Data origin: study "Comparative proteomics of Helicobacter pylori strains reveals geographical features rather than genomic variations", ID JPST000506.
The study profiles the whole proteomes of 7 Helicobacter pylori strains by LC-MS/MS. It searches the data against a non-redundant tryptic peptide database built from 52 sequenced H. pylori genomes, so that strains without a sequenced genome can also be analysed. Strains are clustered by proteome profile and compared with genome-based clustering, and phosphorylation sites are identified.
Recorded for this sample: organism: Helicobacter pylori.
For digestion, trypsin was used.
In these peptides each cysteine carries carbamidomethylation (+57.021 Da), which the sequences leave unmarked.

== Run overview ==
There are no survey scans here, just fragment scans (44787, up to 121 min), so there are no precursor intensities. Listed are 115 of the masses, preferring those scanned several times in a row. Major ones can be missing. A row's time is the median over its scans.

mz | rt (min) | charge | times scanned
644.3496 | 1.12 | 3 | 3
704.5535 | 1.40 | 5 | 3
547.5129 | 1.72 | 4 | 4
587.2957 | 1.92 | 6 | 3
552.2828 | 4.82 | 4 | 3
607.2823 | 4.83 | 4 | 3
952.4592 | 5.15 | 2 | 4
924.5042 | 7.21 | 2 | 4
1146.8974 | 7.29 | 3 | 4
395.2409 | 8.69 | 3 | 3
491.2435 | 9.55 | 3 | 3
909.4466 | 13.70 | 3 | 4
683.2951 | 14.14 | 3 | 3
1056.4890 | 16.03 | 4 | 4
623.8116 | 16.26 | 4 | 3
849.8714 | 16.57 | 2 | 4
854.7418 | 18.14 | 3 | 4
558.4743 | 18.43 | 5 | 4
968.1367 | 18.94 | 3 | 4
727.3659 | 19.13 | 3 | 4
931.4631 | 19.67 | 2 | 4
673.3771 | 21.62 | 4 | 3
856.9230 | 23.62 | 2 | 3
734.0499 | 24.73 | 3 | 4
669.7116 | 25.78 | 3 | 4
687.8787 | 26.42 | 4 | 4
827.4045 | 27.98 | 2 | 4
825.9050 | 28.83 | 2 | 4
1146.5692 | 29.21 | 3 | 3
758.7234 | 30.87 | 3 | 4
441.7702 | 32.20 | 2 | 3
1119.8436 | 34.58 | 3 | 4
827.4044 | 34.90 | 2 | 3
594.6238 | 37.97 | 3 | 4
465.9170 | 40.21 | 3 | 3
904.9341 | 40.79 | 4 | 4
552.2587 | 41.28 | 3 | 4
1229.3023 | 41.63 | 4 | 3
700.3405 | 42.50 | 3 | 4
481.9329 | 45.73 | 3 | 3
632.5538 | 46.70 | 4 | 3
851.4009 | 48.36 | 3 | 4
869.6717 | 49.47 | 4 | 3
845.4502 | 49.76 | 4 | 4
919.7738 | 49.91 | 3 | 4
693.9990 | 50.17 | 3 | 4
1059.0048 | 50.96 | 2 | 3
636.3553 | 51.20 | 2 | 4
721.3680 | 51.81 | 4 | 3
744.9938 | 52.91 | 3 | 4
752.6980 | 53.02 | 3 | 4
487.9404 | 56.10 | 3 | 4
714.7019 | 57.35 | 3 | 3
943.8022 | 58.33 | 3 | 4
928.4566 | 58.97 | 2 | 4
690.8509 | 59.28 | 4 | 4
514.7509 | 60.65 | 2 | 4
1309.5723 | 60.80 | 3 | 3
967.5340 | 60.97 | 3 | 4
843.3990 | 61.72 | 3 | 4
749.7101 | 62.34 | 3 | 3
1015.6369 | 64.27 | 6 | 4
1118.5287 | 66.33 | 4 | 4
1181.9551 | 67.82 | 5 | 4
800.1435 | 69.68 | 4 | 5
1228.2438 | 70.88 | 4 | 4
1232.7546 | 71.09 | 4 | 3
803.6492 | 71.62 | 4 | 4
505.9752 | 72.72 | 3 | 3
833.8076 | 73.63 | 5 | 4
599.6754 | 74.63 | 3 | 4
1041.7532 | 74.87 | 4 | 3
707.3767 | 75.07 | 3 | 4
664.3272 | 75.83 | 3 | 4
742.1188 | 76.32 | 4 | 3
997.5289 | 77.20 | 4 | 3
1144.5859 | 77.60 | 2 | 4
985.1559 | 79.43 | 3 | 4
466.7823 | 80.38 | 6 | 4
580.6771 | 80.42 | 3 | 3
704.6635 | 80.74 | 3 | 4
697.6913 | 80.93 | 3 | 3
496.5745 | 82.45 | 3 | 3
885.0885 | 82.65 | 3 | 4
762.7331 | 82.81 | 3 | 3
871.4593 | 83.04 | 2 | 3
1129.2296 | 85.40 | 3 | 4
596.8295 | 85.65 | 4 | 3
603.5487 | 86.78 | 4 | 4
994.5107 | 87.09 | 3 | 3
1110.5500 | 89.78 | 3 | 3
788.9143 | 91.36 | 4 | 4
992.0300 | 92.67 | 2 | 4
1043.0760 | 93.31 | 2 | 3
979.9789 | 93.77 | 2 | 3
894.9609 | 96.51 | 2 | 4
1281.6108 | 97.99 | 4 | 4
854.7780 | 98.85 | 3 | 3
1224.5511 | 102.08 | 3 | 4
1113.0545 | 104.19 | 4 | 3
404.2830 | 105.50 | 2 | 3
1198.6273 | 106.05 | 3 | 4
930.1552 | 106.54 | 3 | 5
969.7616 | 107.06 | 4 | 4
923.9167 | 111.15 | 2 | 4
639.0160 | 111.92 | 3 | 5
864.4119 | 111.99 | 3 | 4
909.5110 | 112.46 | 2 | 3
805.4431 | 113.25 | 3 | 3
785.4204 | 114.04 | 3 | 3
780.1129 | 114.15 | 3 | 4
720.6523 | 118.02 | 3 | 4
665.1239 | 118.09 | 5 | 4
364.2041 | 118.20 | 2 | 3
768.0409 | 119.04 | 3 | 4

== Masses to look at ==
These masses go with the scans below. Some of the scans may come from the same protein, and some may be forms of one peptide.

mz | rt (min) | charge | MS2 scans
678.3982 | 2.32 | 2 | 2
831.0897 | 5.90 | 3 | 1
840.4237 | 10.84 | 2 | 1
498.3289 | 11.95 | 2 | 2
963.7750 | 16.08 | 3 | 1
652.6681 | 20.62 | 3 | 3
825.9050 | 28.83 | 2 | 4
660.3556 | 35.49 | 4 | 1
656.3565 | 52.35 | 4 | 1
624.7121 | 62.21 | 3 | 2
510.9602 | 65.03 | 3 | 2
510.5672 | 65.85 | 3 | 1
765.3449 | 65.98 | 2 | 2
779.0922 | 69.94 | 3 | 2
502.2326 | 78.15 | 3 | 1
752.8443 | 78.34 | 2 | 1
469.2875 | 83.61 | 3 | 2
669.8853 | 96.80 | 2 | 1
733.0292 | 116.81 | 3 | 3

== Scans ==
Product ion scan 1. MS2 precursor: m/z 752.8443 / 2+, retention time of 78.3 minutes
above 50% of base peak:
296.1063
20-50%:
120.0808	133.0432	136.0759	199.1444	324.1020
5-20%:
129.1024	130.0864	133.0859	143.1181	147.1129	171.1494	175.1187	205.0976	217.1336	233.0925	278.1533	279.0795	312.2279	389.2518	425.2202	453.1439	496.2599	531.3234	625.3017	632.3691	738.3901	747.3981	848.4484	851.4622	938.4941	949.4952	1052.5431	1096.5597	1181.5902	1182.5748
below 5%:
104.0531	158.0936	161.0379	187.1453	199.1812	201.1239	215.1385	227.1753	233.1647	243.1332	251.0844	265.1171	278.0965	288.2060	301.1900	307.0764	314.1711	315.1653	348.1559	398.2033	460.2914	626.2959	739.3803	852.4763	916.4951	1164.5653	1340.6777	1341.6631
Peptide candidates:
#1 CYENSLLEAFMK, very high, 99%
Protein: Probable chromosome-partitioning protein ParB (parB, O25758)
Ion assignments: 104.0531 is Imm-M, 120.0808 is Imm-F, 129.1024 is y1-H2O, 130.0864 is y1-NH3, 133.0432 is a1, 136.0759 is Imm-Y, 147.1129 is y1, 199.1812 is internal LL-CO, 201.1239 is internal SL, 215.1385 is internal LE-CO, 227.1753 is internal LL, 243.1332 is internal LE, 278.1533 is y2, 296.1063 is a2, 314.1711 is internal LEA, 315.1653 is internal NSL, 324.1020 is b2, 348.1559 is internal EAF, 425.2202 is y3, 453.1439 is b3, 496.2599 is y4, 625.3017 is y5, 738.3901 is y6, 851.4622 is y7, 938.4941 is y8, 1052.5431 is y9, 1164.5653 is y10-NH3, 1181.5902 is y10
Another precursor seems to contribute: VVIFGAGTGNPFFTTDTAATLR, charge 3, m/z 752.73; its peaks: 175.1187 is y1, 199.1444 is b2, 312.2279 is b3, 389.2518 is y3, 460.2914 is y4, 531.3234 is y5, 632.3691 is y6, 747.3981 is y7, 848.4484 is y8, 916.4951 is b10, 949.4952 is y9, 1096.5597 is y10, 1340.6777 is y12

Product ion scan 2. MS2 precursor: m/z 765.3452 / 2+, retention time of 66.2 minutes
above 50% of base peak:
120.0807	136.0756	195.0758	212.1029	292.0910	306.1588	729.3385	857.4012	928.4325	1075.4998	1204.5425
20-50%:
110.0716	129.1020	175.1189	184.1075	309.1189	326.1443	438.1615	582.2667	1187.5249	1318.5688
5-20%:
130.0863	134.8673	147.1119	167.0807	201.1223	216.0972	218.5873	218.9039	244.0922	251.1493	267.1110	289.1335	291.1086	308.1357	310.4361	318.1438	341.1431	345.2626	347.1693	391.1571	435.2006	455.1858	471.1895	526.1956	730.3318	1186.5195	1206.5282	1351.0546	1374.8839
Peptide candidates:
#1 NPNEFAQFFEMR, very high, 99%
Protein: Catalase-related peroxidase (HGK51_02335, A0ABD7CBL8)
Ion assignments: 120.0807 is Imm-F, 175.1189 is y1, 184.1075 is a2, 195.0758 is b2-NH3, 212.1029 is b2, 216.0972 is internal NE-CO, 244.0922 is internal NE, 289.1335 is y2-NH3, 306.1588 is y2, 308.1357 is b3-H2O, 309.1189 is b3-NH3, 326.1443 is b3, 341.1431 is internal PNE, 347.1693 is internal FAQ, 391.1571 is internal NEF, 435.2006 is y3, 438.1615 is b4-NH3, 455.1858 is b4, 582.2667 is y4, 729.3385 is y5, 857.4012 is y6, 928.4325 is y7, 1075.4998 is y8, 1186.5195 is y9-H2O, 1187.5249 is y9-NH3, 1204.5425 is y9, 1206.5282 is b10-H2O, 1318.5688 is y10

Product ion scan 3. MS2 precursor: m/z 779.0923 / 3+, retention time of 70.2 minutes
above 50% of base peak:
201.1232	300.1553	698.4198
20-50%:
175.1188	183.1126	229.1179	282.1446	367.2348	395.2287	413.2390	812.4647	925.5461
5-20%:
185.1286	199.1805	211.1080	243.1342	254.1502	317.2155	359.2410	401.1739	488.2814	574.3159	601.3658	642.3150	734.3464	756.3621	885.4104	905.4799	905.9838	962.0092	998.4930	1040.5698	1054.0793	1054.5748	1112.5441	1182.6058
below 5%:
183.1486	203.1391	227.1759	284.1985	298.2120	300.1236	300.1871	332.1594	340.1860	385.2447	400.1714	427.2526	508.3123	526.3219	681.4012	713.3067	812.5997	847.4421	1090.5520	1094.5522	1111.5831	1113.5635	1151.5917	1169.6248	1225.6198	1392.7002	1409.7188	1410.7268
Peptide candidates:
#1 EVALIENIQREDLNPLELAR, very high, 99%
Protein: Probable chromosome-partitioning protein ParB (parB, O25758)
Ion assignments: 175.1188 is y1, 185.1286 is internal AL, 199.1805 is internal LI-CO, 201.1232 is a2, 211.1080 is b2-H2O, 227.1759 is internal LI, 229.1179 is b2, 243.1342 is internal IE, 282.1446 is b3-H2O, 284.1985 is internal VAL, 298.2120 is internal ALI, 300.1553 is b3, 340.1860 is internal PLE, 359.2410 is y3, 385.2447 is a4, 395.2287 is b4-H2O, 413.2390 is b4, 427.2526 is internal ALIE, 488.2814 is y4, 508.3123 is b5-H2O, 526.3219 is b5, 601.3658 is y5, 681.4012 is y6-NH3, 698.4198 is y6, 812.4647 is y7, 905.4799 is y15++, 905.9838 is y15++ iso1, 925.5461 is y8, 962.0092 is y16++, 1040.5698 is y9, 1054.0793 is y18++, 1054.5748 is y18++ iso1, 1151.5917 is y10-H2O, 1169.6248 is y10, 1392.7002 is b12-H2O, 1410.7268 is b12

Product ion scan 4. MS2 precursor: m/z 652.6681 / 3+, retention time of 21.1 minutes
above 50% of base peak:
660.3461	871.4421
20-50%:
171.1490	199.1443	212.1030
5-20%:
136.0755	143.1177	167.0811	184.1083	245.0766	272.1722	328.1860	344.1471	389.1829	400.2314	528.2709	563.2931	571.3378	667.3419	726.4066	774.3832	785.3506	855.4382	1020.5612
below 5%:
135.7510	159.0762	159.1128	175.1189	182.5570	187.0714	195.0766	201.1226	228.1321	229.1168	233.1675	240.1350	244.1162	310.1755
Peptide candidates:
#1 VVELGIDEVMPNPYQPR, very high, 99%
Protein: Probable chromosome-partitioning protein ParB (parB, O25758)
Ion assignments: 136.0755 is Imm-Y, 171.1490 is a2, 175.1189 is y1, 184.1083 is internal PN-CO, 199.1443 is b2, 201.1226 is internal VE-CO, 212.1030 is internal PN, 229.1168 is internal VE, 245.0766 is internal DE, 272.1722 is y2, 310.1755 is b3-H2O, 328.1860 is b3, 344.1471 is internal DEV, 389.1829 is internal PYQ, 400.2314 is y3, 563.2931 is y4, 660.3461 is y5, 726.4066 is b7, 774.3832 is y6, 855.4382 is b8, 871.4421 is y7

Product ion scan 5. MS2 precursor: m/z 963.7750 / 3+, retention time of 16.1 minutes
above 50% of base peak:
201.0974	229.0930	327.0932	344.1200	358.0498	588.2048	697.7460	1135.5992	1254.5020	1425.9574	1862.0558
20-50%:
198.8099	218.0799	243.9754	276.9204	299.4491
Peptide candidates:
#1 NNDFNIQVFDSDEESPEKLEQTYK, low, 60%
Protein: IS701 family transposase (RGC63_04935, A0AAW9KEB0), if the peptide is right
Ion assignments: 201.0974 is a2, 229.0930 is b2, 327.0932 is b3-NH3, 344.1200 is b3, 588.2048 is b5-NH3, 1135.5992 is y9

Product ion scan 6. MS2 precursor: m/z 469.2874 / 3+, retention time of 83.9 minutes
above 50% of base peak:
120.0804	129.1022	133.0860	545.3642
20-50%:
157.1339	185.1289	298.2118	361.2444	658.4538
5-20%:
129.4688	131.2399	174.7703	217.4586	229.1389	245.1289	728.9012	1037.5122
Peptide candidates:
#1 EKFPFVIALLTK, high, 90%
Protein: IS701 family transposase (RGC63_04935, A0AAW9KEB0)
Ion assignments: 120.0804 is Imm-F, 129.1022 is y1-H2O, 157.1339 is internal IA-CO, 185.1289 is internal IA, 245.1289 is internal FP, 298.2118 is internal IAL, 361.2444 is y3, 545.3642 is y5, 658.4538 is y6

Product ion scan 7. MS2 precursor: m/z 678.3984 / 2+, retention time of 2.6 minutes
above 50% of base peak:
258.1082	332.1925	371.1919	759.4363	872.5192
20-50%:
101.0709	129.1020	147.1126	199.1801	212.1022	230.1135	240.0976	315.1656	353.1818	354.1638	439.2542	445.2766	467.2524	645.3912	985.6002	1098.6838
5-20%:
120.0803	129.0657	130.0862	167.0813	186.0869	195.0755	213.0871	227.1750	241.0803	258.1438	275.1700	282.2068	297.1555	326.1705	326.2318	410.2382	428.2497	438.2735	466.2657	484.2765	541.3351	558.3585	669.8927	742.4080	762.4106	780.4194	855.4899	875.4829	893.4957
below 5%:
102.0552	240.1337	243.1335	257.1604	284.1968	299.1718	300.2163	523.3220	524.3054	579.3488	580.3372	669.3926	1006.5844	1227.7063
Peptide candidates:
#1 QELILNSIIGQK, very high, 99%
Protein: Probable chromosome-partitioning protein ParB (parB, O25758)
Ion assignments: 101.0709 is a1, 102.0552 is Imm-E, 129.1020 is y1-H2O, 130.0862 is y1-NH3, 147.1126 is y1, 186.0869 is internal GQ, 199.1801 is internal LI-CO, 227.1750 is internal LI, 230.1135 is a2, 240.0976 is b2-H2O, 241.0803 is b2-NH3, 243.1335 is internal EL, 257.1604 is y2-H2O, 258.1082 is b2, 258.1438 is y2-NH3, 275.1700 is y2, 284.1968 is internal IIG, 299.1718 is internal IGQ, 315.1656 is y3-NH3, 332.1925 is y3, 353.1818 is b3-H2O, 354.1638 is b3-NH3, 371.1919 is b3, 428.2497 is y4-NH3, 445.2766 is y4, 466.2657 is b4-H2O, 467.2524 is b4-NH3, 484.2765 is b4, 541.3351 is y5-NH3, 558.3585 is y5, 579.3488 is b5-H2O, 580.3372 is b5-NH3, 645.3912 is y6, 669.3926 is parent-H2O++, 742.4080 is y7-NH3, 759.4363 is y7, 780.4194 is b7-H2O, 855.4899 is y8-NH3, 872.5192 is y8, 985.6002 is y9, 1006.5844 is b9-H2O, 1098.6838 is y10

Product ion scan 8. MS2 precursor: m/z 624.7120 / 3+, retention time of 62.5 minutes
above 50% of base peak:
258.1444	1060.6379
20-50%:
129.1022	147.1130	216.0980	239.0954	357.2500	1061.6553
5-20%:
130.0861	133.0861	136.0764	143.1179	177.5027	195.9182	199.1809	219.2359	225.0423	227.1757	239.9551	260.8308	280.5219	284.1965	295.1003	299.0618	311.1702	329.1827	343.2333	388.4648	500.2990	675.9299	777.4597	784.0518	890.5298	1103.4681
Peptide candidates:
#1 SGLILSQIGLLEYKPLK, high, 90%
Protein: IS701 family transposase (RGC63_04935, A0AAW9KEB0)
Ion assignments: 129.1022 is y1-H2O, 130.0861 is y1-NH3, 136.0764 is Imm-Y, 147.1130 is y1, 258.1444 is b3, 284.1965 is internal GLI, 311.1702 is internal LSQ-H2O, 329.1827 is internal LSQ, 357.2500 is y3, 890.5298 is y7, 1060.6379 is y9

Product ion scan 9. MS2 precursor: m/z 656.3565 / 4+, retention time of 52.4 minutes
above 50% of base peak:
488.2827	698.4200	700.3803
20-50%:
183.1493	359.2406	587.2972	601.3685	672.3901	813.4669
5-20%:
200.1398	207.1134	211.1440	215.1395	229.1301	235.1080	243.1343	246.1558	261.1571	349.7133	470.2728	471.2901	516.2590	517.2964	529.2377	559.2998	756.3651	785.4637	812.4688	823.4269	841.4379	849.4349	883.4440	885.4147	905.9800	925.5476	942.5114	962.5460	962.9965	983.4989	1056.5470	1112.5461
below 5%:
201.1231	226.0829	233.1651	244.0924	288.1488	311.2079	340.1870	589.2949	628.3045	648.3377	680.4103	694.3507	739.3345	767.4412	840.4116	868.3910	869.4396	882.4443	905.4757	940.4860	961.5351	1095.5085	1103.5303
Relative to scan 3, this peptide measures about 287.14 Da heavier. Recurring here: that scan's y3, y4, y5, y6, y7, y8 and y15++. Moved by the same mass: scan 3's b2 to 516.2590 (b4 here), b3 to 587.2972 (b5 here), b4 to 700.3803 (b6 here), b5 to 813.4669 (b7 here).
Peptide candidates:
#1 MREVALIENIQREDLNPLELAR, very high, 99%
Protein: Probable chromosome-partitioning protein ParB (parB, O25758)
Ion assignments: 183.1493 is internal PL-CO, 211.1440 is internal PL, 215.1395 is internal IE-CO, 226.0829 is internal EN-H2O, 229.1301 is y2-NH3, 243.1343 is internal IE, 244.0924 is internal EN, 246.1558 is y2, 288.1488 is b2, 340.1870 is internal PLE, 349.7133 is y6++, 359.2406 is y3, 470.2728 is y4-H2O, 488.2827 is y4, 516.2590 is b4, 529.2377 is internal QRED, 559.2998 is a5, 587.2972 is b5, 601.3685 is y5, 672.3901 is a6, 680.4103 is y6-H2O, 698.4200 is y6, 700.3803 is b6, 812.4688 is y7, 813.4669 is b7, 849.4349 is b14++, 905.4757 is y15++, 905.9800 is b15++, 925.5476 is y8, 942.5114 is b8, 962.9965 is b16++, 1056.5470 is b9

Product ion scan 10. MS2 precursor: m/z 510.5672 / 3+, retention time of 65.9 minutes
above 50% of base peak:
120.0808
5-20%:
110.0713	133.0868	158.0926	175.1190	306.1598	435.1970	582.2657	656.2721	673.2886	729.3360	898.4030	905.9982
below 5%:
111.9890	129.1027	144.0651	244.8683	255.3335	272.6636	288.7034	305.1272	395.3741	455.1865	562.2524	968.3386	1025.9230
The same neutral mass as scan 2, at another charge and at about the same time. Shared peaks include that scan's b4, y1, y2, y3, y4 and y5.
Peptide candidates:
#1 NPNEFAQFFEMR, very high, 99%
Protein: Catalase-related peroxidase (HGK51_02335, A0ABD7CBL8)
Ion assignments: 120.0808 is Imm-F, 158.0926 is y1-NH3, 175.1190 is y1, 306.1598 is y2, 435.1970 is y3, 455.1865 is b4, 582.2657 is y4, 656.2721 is b6-NH3, 673.2886 is b6, 729.3360 is y5

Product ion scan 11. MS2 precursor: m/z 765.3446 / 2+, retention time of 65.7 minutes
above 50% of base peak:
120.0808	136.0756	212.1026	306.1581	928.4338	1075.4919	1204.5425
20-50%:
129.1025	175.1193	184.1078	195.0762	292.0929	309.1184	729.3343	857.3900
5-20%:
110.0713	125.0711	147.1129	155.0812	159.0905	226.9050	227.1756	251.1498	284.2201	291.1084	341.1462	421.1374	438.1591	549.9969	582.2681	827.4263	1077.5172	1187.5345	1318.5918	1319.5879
The same precursor as scan 2. Shared peaks include that scan's y2, y4, y5, y6, y7, y8, y9 and y10.
Peptide candidates:
#1 NPNEFAQFFEMR, very high, 99%
Protein: Catalase-related peroxidase (HGK51_02335, A0ABD7CBL8)
Ion assignments: 120.0808 is Imm-F, 175.1193 is y1, 184.1078 is a2, 195.0762 is b2-NH3, 212.1026 is b2, 306.1581 is y2, 309.1184 is b3-NH3, 341.1462 is internal PNE, 438.1591 is b4-NH3, 582.2681 is y4, 729.3343 is y5, 857.3900 is y6, 928.4338 is y7, 1075.4919 is y8, 1187.5345 is y9-NH3, 1204.5425 is y9, 1318.5918 is y10, 1319.5879 is y10 iso1

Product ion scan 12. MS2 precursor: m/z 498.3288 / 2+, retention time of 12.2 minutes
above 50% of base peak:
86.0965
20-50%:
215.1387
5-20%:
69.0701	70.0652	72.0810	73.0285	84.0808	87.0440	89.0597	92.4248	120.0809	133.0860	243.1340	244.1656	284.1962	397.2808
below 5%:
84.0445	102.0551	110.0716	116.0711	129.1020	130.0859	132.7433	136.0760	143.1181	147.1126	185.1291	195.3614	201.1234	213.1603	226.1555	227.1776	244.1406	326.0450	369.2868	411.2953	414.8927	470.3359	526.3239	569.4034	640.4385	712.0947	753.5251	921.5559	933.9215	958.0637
Peptide candidates:
#1 IELAVLLPK, very high, 99%
Protein: IS701 family transposase (RGC63_04935, A0AAW9KEB0)
Ion assignments: 70.0652 is Imm-P, 72.0810 is Imm-V, 84.0445 is Imm-E-H2O, 84.0808 is Imm-K-NH3, 86.0965 is Imm-L/I, 102.0551 is Imm-E, 129.1020 is y1-H2O, 130.0859 is y1-NH3, 147.1126 is y1, 185.1291 is internal LA, 213.1603 is internal VL, 215.1387 is a2, 226.1555 is y2-H2O, 227.1776 is internal LL, 243.1340 is b2, 244.1656 is y2, 284.1962 is internal LAV, 397.2808 is internal LAVL, 470.3359 is y4, 526.3239 is b5, 569.4034 is y5, 640.4385 is y6, 753.5251 is y7

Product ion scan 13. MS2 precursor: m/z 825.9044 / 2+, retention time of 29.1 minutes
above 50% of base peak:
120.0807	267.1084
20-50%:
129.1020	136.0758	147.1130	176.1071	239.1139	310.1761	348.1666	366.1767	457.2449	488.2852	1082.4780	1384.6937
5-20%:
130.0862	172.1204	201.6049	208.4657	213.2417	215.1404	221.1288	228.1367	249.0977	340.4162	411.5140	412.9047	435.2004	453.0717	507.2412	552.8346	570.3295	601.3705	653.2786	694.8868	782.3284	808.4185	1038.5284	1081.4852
Peptide candidates:
#1 HEVSAEEIADIFYK, very high, 99%
Protein: Catalase-related peroxidase (HGK51_02335, A0ABD7CBL8)
Ion assignments: 120.0807 is Imm-F, 129.1020 is y1-H2O, 130.0862 is y1-NH3, 136.0758 is Imm-Y, 147.1130 is y1, 239.1139 is a2, 249.0977 is b2-H2O, 267.1084 is b2, 310.1761 is y2, 348.1666 is b3-H2O, 366.1767 is b3, 435.2004 is b4-H2O, 457.2449 is y3, 570.3295 is y4, 653.2786 is b6, 782.3284 is b7, 1081.4852 is b10, 1384.6937 is y12

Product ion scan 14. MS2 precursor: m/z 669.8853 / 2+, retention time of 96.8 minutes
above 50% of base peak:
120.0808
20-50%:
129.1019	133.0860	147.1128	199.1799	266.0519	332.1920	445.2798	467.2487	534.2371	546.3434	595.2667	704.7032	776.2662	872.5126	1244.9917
Compared with scan 7, this peptide measures about 17.03 Da lighter. Shared peaks include scan 7's y1, y3, y4 and y8. Moved by the same mass: scan 7's b4 to 467.2487.
Peptide candidates:
#1 (-17.03)-QELILNSIIGQK, high, 90%
Protein: Probable chromosome-partitioning protein ParB (parB, O25758)
Ion assignments: 129.1019 is y1-H2O, 147.1128 is y1, 332.1920 is y3, 445.2798 is y4, 467.2487 is b4, 872.5126 is y8

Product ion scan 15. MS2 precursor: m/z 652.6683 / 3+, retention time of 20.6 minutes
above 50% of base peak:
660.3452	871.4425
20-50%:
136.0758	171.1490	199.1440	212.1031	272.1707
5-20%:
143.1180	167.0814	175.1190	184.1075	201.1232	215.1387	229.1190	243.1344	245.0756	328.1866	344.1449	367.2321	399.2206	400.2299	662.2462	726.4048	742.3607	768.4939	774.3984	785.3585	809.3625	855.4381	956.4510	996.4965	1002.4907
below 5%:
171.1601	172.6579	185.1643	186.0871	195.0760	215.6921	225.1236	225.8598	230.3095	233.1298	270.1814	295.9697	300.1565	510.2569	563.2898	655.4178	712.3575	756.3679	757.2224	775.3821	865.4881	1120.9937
Same precursor as scan 4. Recurring here: scan 4's b8, y1, y2, y3, y4, y5, y6 and y7.
Peptide candidates:
#1 VVELGIDEVMPNPYQPR, very high, 99%
Protein: Probable chromosome-partitioning protein ParB (parB, O25758)
Ion assignments: 136.0758 is Imm-Y, 171.1490 is a2, 175.1190 is y1, 184.1075 is internal PN-CO, 199.1440 is b2, 201.1232 is internal VE-CO, 212.1031 is internal PN, 215.1387 is internal EL-CO, 225.1236 is internal EL-H2O, 229.1190 is internal VE, 243.1344 is internal EL, 245.0756 is internal DE, 272.1707 is y2, 300.1565 is internal ELG, 328.1866 is b3, 344.1449 is internal DEV, 399.2206 is internal VELG, 400.2299 is y3, 563.2898 is y4, 660.3452 is y5, 726.4048 is b7, 774.3984 is y6, 855.4381 is b8, 871.4425 is y7, 1002.4907 is y8

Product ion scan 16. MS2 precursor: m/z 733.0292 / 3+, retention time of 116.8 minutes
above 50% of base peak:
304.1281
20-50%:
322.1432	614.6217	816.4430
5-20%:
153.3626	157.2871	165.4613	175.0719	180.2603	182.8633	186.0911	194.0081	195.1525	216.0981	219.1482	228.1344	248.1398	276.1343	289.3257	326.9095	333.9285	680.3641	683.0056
Peptide candidates: unidentified

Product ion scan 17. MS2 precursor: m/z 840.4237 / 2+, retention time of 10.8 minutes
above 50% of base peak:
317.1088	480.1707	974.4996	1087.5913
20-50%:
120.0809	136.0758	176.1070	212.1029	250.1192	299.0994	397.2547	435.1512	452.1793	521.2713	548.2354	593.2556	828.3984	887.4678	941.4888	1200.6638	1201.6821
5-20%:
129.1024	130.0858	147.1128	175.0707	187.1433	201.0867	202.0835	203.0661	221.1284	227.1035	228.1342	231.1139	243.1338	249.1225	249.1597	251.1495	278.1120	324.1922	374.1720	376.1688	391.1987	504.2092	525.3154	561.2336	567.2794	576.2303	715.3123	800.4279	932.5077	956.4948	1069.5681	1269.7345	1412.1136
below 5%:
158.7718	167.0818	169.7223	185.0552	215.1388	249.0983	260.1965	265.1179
Peptide candidates:
#1 DSNYLLSSFQQHLK, very high, 99%
Protein: Catalase-related peroxidase (HGK51_02335, A0ABD7CBL8)
Ion assignments: 120.0809 is Imm-F, 129.1024 is y1-H2O, 130.0858 is y1-NH3, 136.0758 is Imm-Y, 147.1128 is y1, 175.0707 is a2, 185.0552 is b2-H2O, 202.0835 is internal SN, 203.0661 is b2, 250.1192 is internal NY-CO, 251.1495 is internal HL, 260.1965 is y2, 278.1120 is internal NY, 299.0994 is b3-H2O, 317.1088 is b3, 391.1987 is internal NYL, 397.2547 is y3, 452.1793 is a4, 480.1707 is b4, 525.3154 is y4, 576.2303 is b5-NH3, 593.2556 is b5, 887.4678 is y7, 956.4948 is y8-H2O, 974.4996 is y8, 1069.5681 is y9-H2O, 1087.5913 is y9, 1200.6638 is y10

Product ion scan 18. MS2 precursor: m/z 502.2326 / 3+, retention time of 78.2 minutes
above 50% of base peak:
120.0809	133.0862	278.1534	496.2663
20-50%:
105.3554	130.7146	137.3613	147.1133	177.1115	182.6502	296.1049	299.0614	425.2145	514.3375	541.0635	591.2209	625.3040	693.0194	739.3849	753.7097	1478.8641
The same neutral mass as scan 1, at another charge and at about the same time. Recurring here: scan 1's y1, y2, y3, y4 and y5.
Peptide candidates:
#1 CYENSLLEAFMK, high, 90%
Protein: Probable chromosome-partitioning protein ParB (parB, O25758)
Ion assignments: 120.0809 is Imm-F, 147.1133 is y1, 278.1534 is y2, 296.1049 is a2, 425.2145 is y3, 496.2663 is y4, 625.3040 is y5

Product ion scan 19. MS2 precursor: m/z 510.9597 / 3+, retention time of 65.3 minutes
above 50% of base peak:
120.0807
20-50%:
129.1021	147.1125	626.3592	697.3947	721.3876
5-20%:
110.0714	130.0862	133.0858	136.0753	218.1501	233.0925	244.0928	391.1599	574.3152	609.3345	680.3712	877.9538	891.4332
Peptide candidates:
#1 QLRLDAIFNEIAK, low, 50%
#2 QLRLDALFNEIAK, low, 50%
I/L variants: identical fragment masses.
Protein: Ribosome-binding factor A (rbfA, O25688)
Ion assignments for the leading candidate: 120.0807 is Imm-F, 129.1021 is y1-H2O, 130.0862 is y1-NH3, 147.1125 is y1, 218.1501 is y2, 244.0928 is internal NE, 391.1599 is internal FNE, 574.3152 is y5, 609.3345 is b5-NH3, 626.3592 is b5, 680.3712 is b6-NH3, 697.3947 is b6, 721.3876 is y6

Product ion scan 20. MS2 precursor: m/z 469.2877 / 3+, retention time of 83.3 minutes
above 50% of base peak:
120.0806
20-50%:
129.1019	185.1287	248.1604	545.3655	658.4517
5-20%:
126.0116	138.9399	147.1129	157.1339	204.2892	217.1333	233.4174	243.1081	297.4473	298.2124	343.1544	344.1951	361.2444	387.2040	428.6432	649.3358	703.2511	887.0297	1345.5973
The same precursor as scan 6. Shared peaks include that scan's y3, y5 and y6.
Peptide candidates:
#1 EKFPFVIALLTK, very high, 99%
Protein: IS701 family transposase (RGC63_04935, A0AAW9KEB0)
Ion assignments: 120.0806 is Imm-F, 129.1019 is y1-H2O, 147.1129 is y1, 157.1339 is internal IA-CO, 185.1287 is internal IA, 248.1604 is y2, 298.2124 is internal IAL, 344.1951 is internal PFV, 361.2444 is y3, 387.2040 is b3-H2O, 545.3655 is y5, 649.3358 is b5, 658.4517 is y6

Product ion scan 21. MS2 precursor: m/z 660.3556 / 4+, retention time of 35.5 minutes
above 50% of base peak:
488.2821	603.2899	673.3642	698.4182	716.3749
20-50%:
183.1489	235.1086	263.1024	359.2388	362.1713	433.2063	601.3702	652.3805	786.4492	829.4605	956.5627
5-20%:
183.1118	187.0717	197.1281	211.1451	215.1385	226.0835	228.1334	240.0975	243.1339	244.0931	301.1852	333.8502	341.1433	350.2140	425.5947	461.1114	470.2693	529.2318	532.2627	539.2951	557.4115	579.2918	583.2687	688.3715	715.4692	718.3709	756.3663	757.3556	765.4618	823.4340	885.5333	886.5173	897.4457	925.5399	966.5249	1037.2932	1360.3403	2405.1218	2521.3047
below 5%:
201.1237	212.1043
Compared with scan 9, the neutral mass is about 16.00 Da heavier. Recurring here: that scan's y3, y4, y5, y6 and y8. Moved by the same mass: that scan's b5 to 603.2899, b6 to 716.3749, b7 to 829.4605.
Peptide candidates:
#1 M(+15.99)REVALIENIQREDLNPLELAR, high, 90%
Protein: Probable chromosome-partitioning protein ParB (parB, O25758)
Ion assignments: 183.1489 is internal PL-CO, 211.1451 is internal PL, 212.1043 is internal NP, 215.1385 is internal IE-CO, 226.0835 is internal EN-H2O, 228.1334 is internal NI, 243.1339 is internal IE, 244.0931 is internal EN, 301.1852 is y5++, 359.2388 is y3, 470.2693 is y4-H2O, 488.2821 is y4, 529.2318 is internal QRED, 539.2951 is b5-CH4SO, 601.3702 is y5, 603.2899 is b5, 652.3805 is b6-CH4SO, 698.4182 is y6, 716.3749 is b6, 765.4618 is b7-CH4SO, 829.4605 is b7, 925.5399 is y8

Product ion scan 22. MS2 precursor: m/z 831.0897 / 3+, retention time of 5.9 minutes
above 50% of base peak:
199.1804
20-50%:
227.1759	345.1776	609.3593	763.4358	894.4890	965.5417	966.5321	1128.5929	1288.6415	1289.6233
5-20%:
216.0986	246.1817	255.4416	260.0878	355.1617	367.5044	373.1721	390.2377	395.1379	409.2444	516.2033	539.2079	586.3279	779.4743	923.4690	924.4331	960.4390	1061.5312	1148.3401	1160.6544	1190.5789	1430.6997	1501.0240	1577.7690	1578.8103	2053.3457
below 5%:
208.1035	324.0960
Peptide candidates:
#1 LIEESQTLFLQEHCPYLSGVK, high, 90%
Protein: Uncharacterized protein (NCTC13094_01418, A0A377S051)
Ion assignments: 199.1804 is a2, 227.1759 is b2, 246.1817 is y2, 390.2377 is y4, 763.4358 is y7, 923.4690 is y8, 1061.5312 is b9, 1430.6997 is y12, 1577.7690 is y13

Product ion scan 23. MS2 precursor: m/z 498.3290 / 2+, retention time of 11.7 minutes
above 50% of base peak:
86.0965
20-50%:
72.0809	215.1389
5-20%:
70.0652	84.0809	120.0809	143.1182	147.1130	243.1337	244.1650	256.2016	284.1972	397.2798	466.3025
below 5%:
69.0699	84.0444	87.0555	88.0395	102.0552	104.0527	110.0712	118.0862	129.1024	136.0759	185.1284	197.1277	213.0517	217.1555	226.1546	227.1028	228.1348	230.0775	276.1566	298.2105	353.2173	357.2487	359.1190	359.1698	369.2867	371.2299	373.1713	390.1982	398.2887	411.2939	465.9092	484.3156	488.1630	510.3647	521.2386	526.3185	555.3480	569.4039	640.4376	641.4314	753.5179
The same precursor as scan 12. The peaks in common include that scan's b2, b5, y1, y2, y5, y6 and y7.
Peptide candidates:
#1 IELAVLLPK, very high, 99%
Protein: IS701 family transposase (RGC63_04935, A0AAW9KEB0)
Ion assignments: 70.0652 is Imm-P, 72.0809 is Imm-V, 84.0444 is Imm-E-H2O, 84.0809 is Imm-K-NH3, 86.0965 is Imm-L/I, 102.0552 is Imm-E, 129.1024 is y1-H2O, 147.1130 is y1, 185.1284 is internal LA, 215.1389 is a2, 226.1546 is y2-H2O, 243.1337 is b2, 244.1650 is y2, 284.1972 is internal LAV, 357.2487 is y3, 397.2798 is internal LAVL, 526.3185 is b5, 569.4039 is y5, 640.4376 is y6, 753.5179 is y7

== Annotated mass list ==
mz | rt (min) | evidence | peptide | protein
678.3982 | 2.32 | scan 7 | QELILNSIIGQK | parB
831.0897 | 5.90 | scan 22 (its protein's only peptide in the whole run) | LIEESQTLFLQEHCPYLSGVK | Uncharacterized protein (A0A377S051) (rests on one peptide)
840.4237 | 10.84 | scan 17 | DSNYLLSSFQQHLK | Catalase-related peroxidase (A0ABD7CBL8)
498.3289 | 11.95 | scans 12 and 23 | IELAVLLPK | IS701 family transposase (A0AAW9KEB0)
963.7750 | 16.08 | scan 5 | NNDFNIQVFDSDEESPEKLEQTYK (uncertain) | IS701 family transposase (A0AAW9KEB0), if the peptide is right
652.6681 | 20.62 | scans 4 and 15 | VVELGIDEVMPNPYQPR | parB
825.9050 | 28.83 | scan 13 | HEVSAEEIADIFYK | Catalase-related peroxidase (A0ABD7CBL8)
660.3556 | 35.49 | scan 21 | M(+15.99)REVALIENIQREDLNPLELAR | parB
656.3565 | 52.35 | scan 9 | MREVALIENIQREDLNPLELAR | parB
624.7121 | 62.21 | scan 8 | SGLILSQIGLLEYKPLK | IS701 family transposase (A0AAW9KEB0)
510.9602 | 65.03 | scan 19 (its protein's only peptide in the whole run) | QLRLDAIFNEIAK (I or L uncertain) | rbfA (rests on one peptide)
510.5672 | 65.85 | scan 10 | NPNEFAQFFEMR | Catalase-related peroxidase (A0ABD7CBL8)
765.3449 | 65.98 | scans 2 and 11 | NPNEFAQFFEMR | Catalase-related peroxidase (A0ABD7CBL8)
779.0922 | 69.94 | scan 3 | EVALIENIQREDLNPLELAR | parB
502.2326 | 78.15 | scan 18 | CYENSLLEAFMK | parB
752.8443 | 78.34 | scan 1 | CYENSLLEAFMK | parB
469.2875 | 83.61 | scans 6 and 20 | EKFPFVIALLTK | IS701 family transposase (A0AAW9KEB0)
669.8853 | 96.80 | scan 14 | (-17.03)-QELILNSIIGQK | parB
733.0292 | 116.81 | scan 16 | unlabelled | -

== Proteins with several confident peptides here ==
- Scans 1, 3, 4, 7, 9, 14, 15, 18 and 21: 5 peptides of Probable chromosome-partitioning protein ParB (parB, O25758). These scans cover residues 33-49, 114-135, 200-211 and 275-286 of its 290 residues.
- Scans 2, 10, 11, 13 and 17: 3 peptides of Catalase-related peroxidase (HGK51_02335, A0ABD7CBL8). These scans cover residues 20-33, 122-133 and 216-229 of its 314 residues.
- Scans 6, 8, 12, 20 and 23: 3 peptides of IS701 family transposase (RGC63_04935, A0AAW9KEB0). These scans cover residues 108-116, 166-177 and 302-318 of its 429 residues. Scan 5 may belong here too.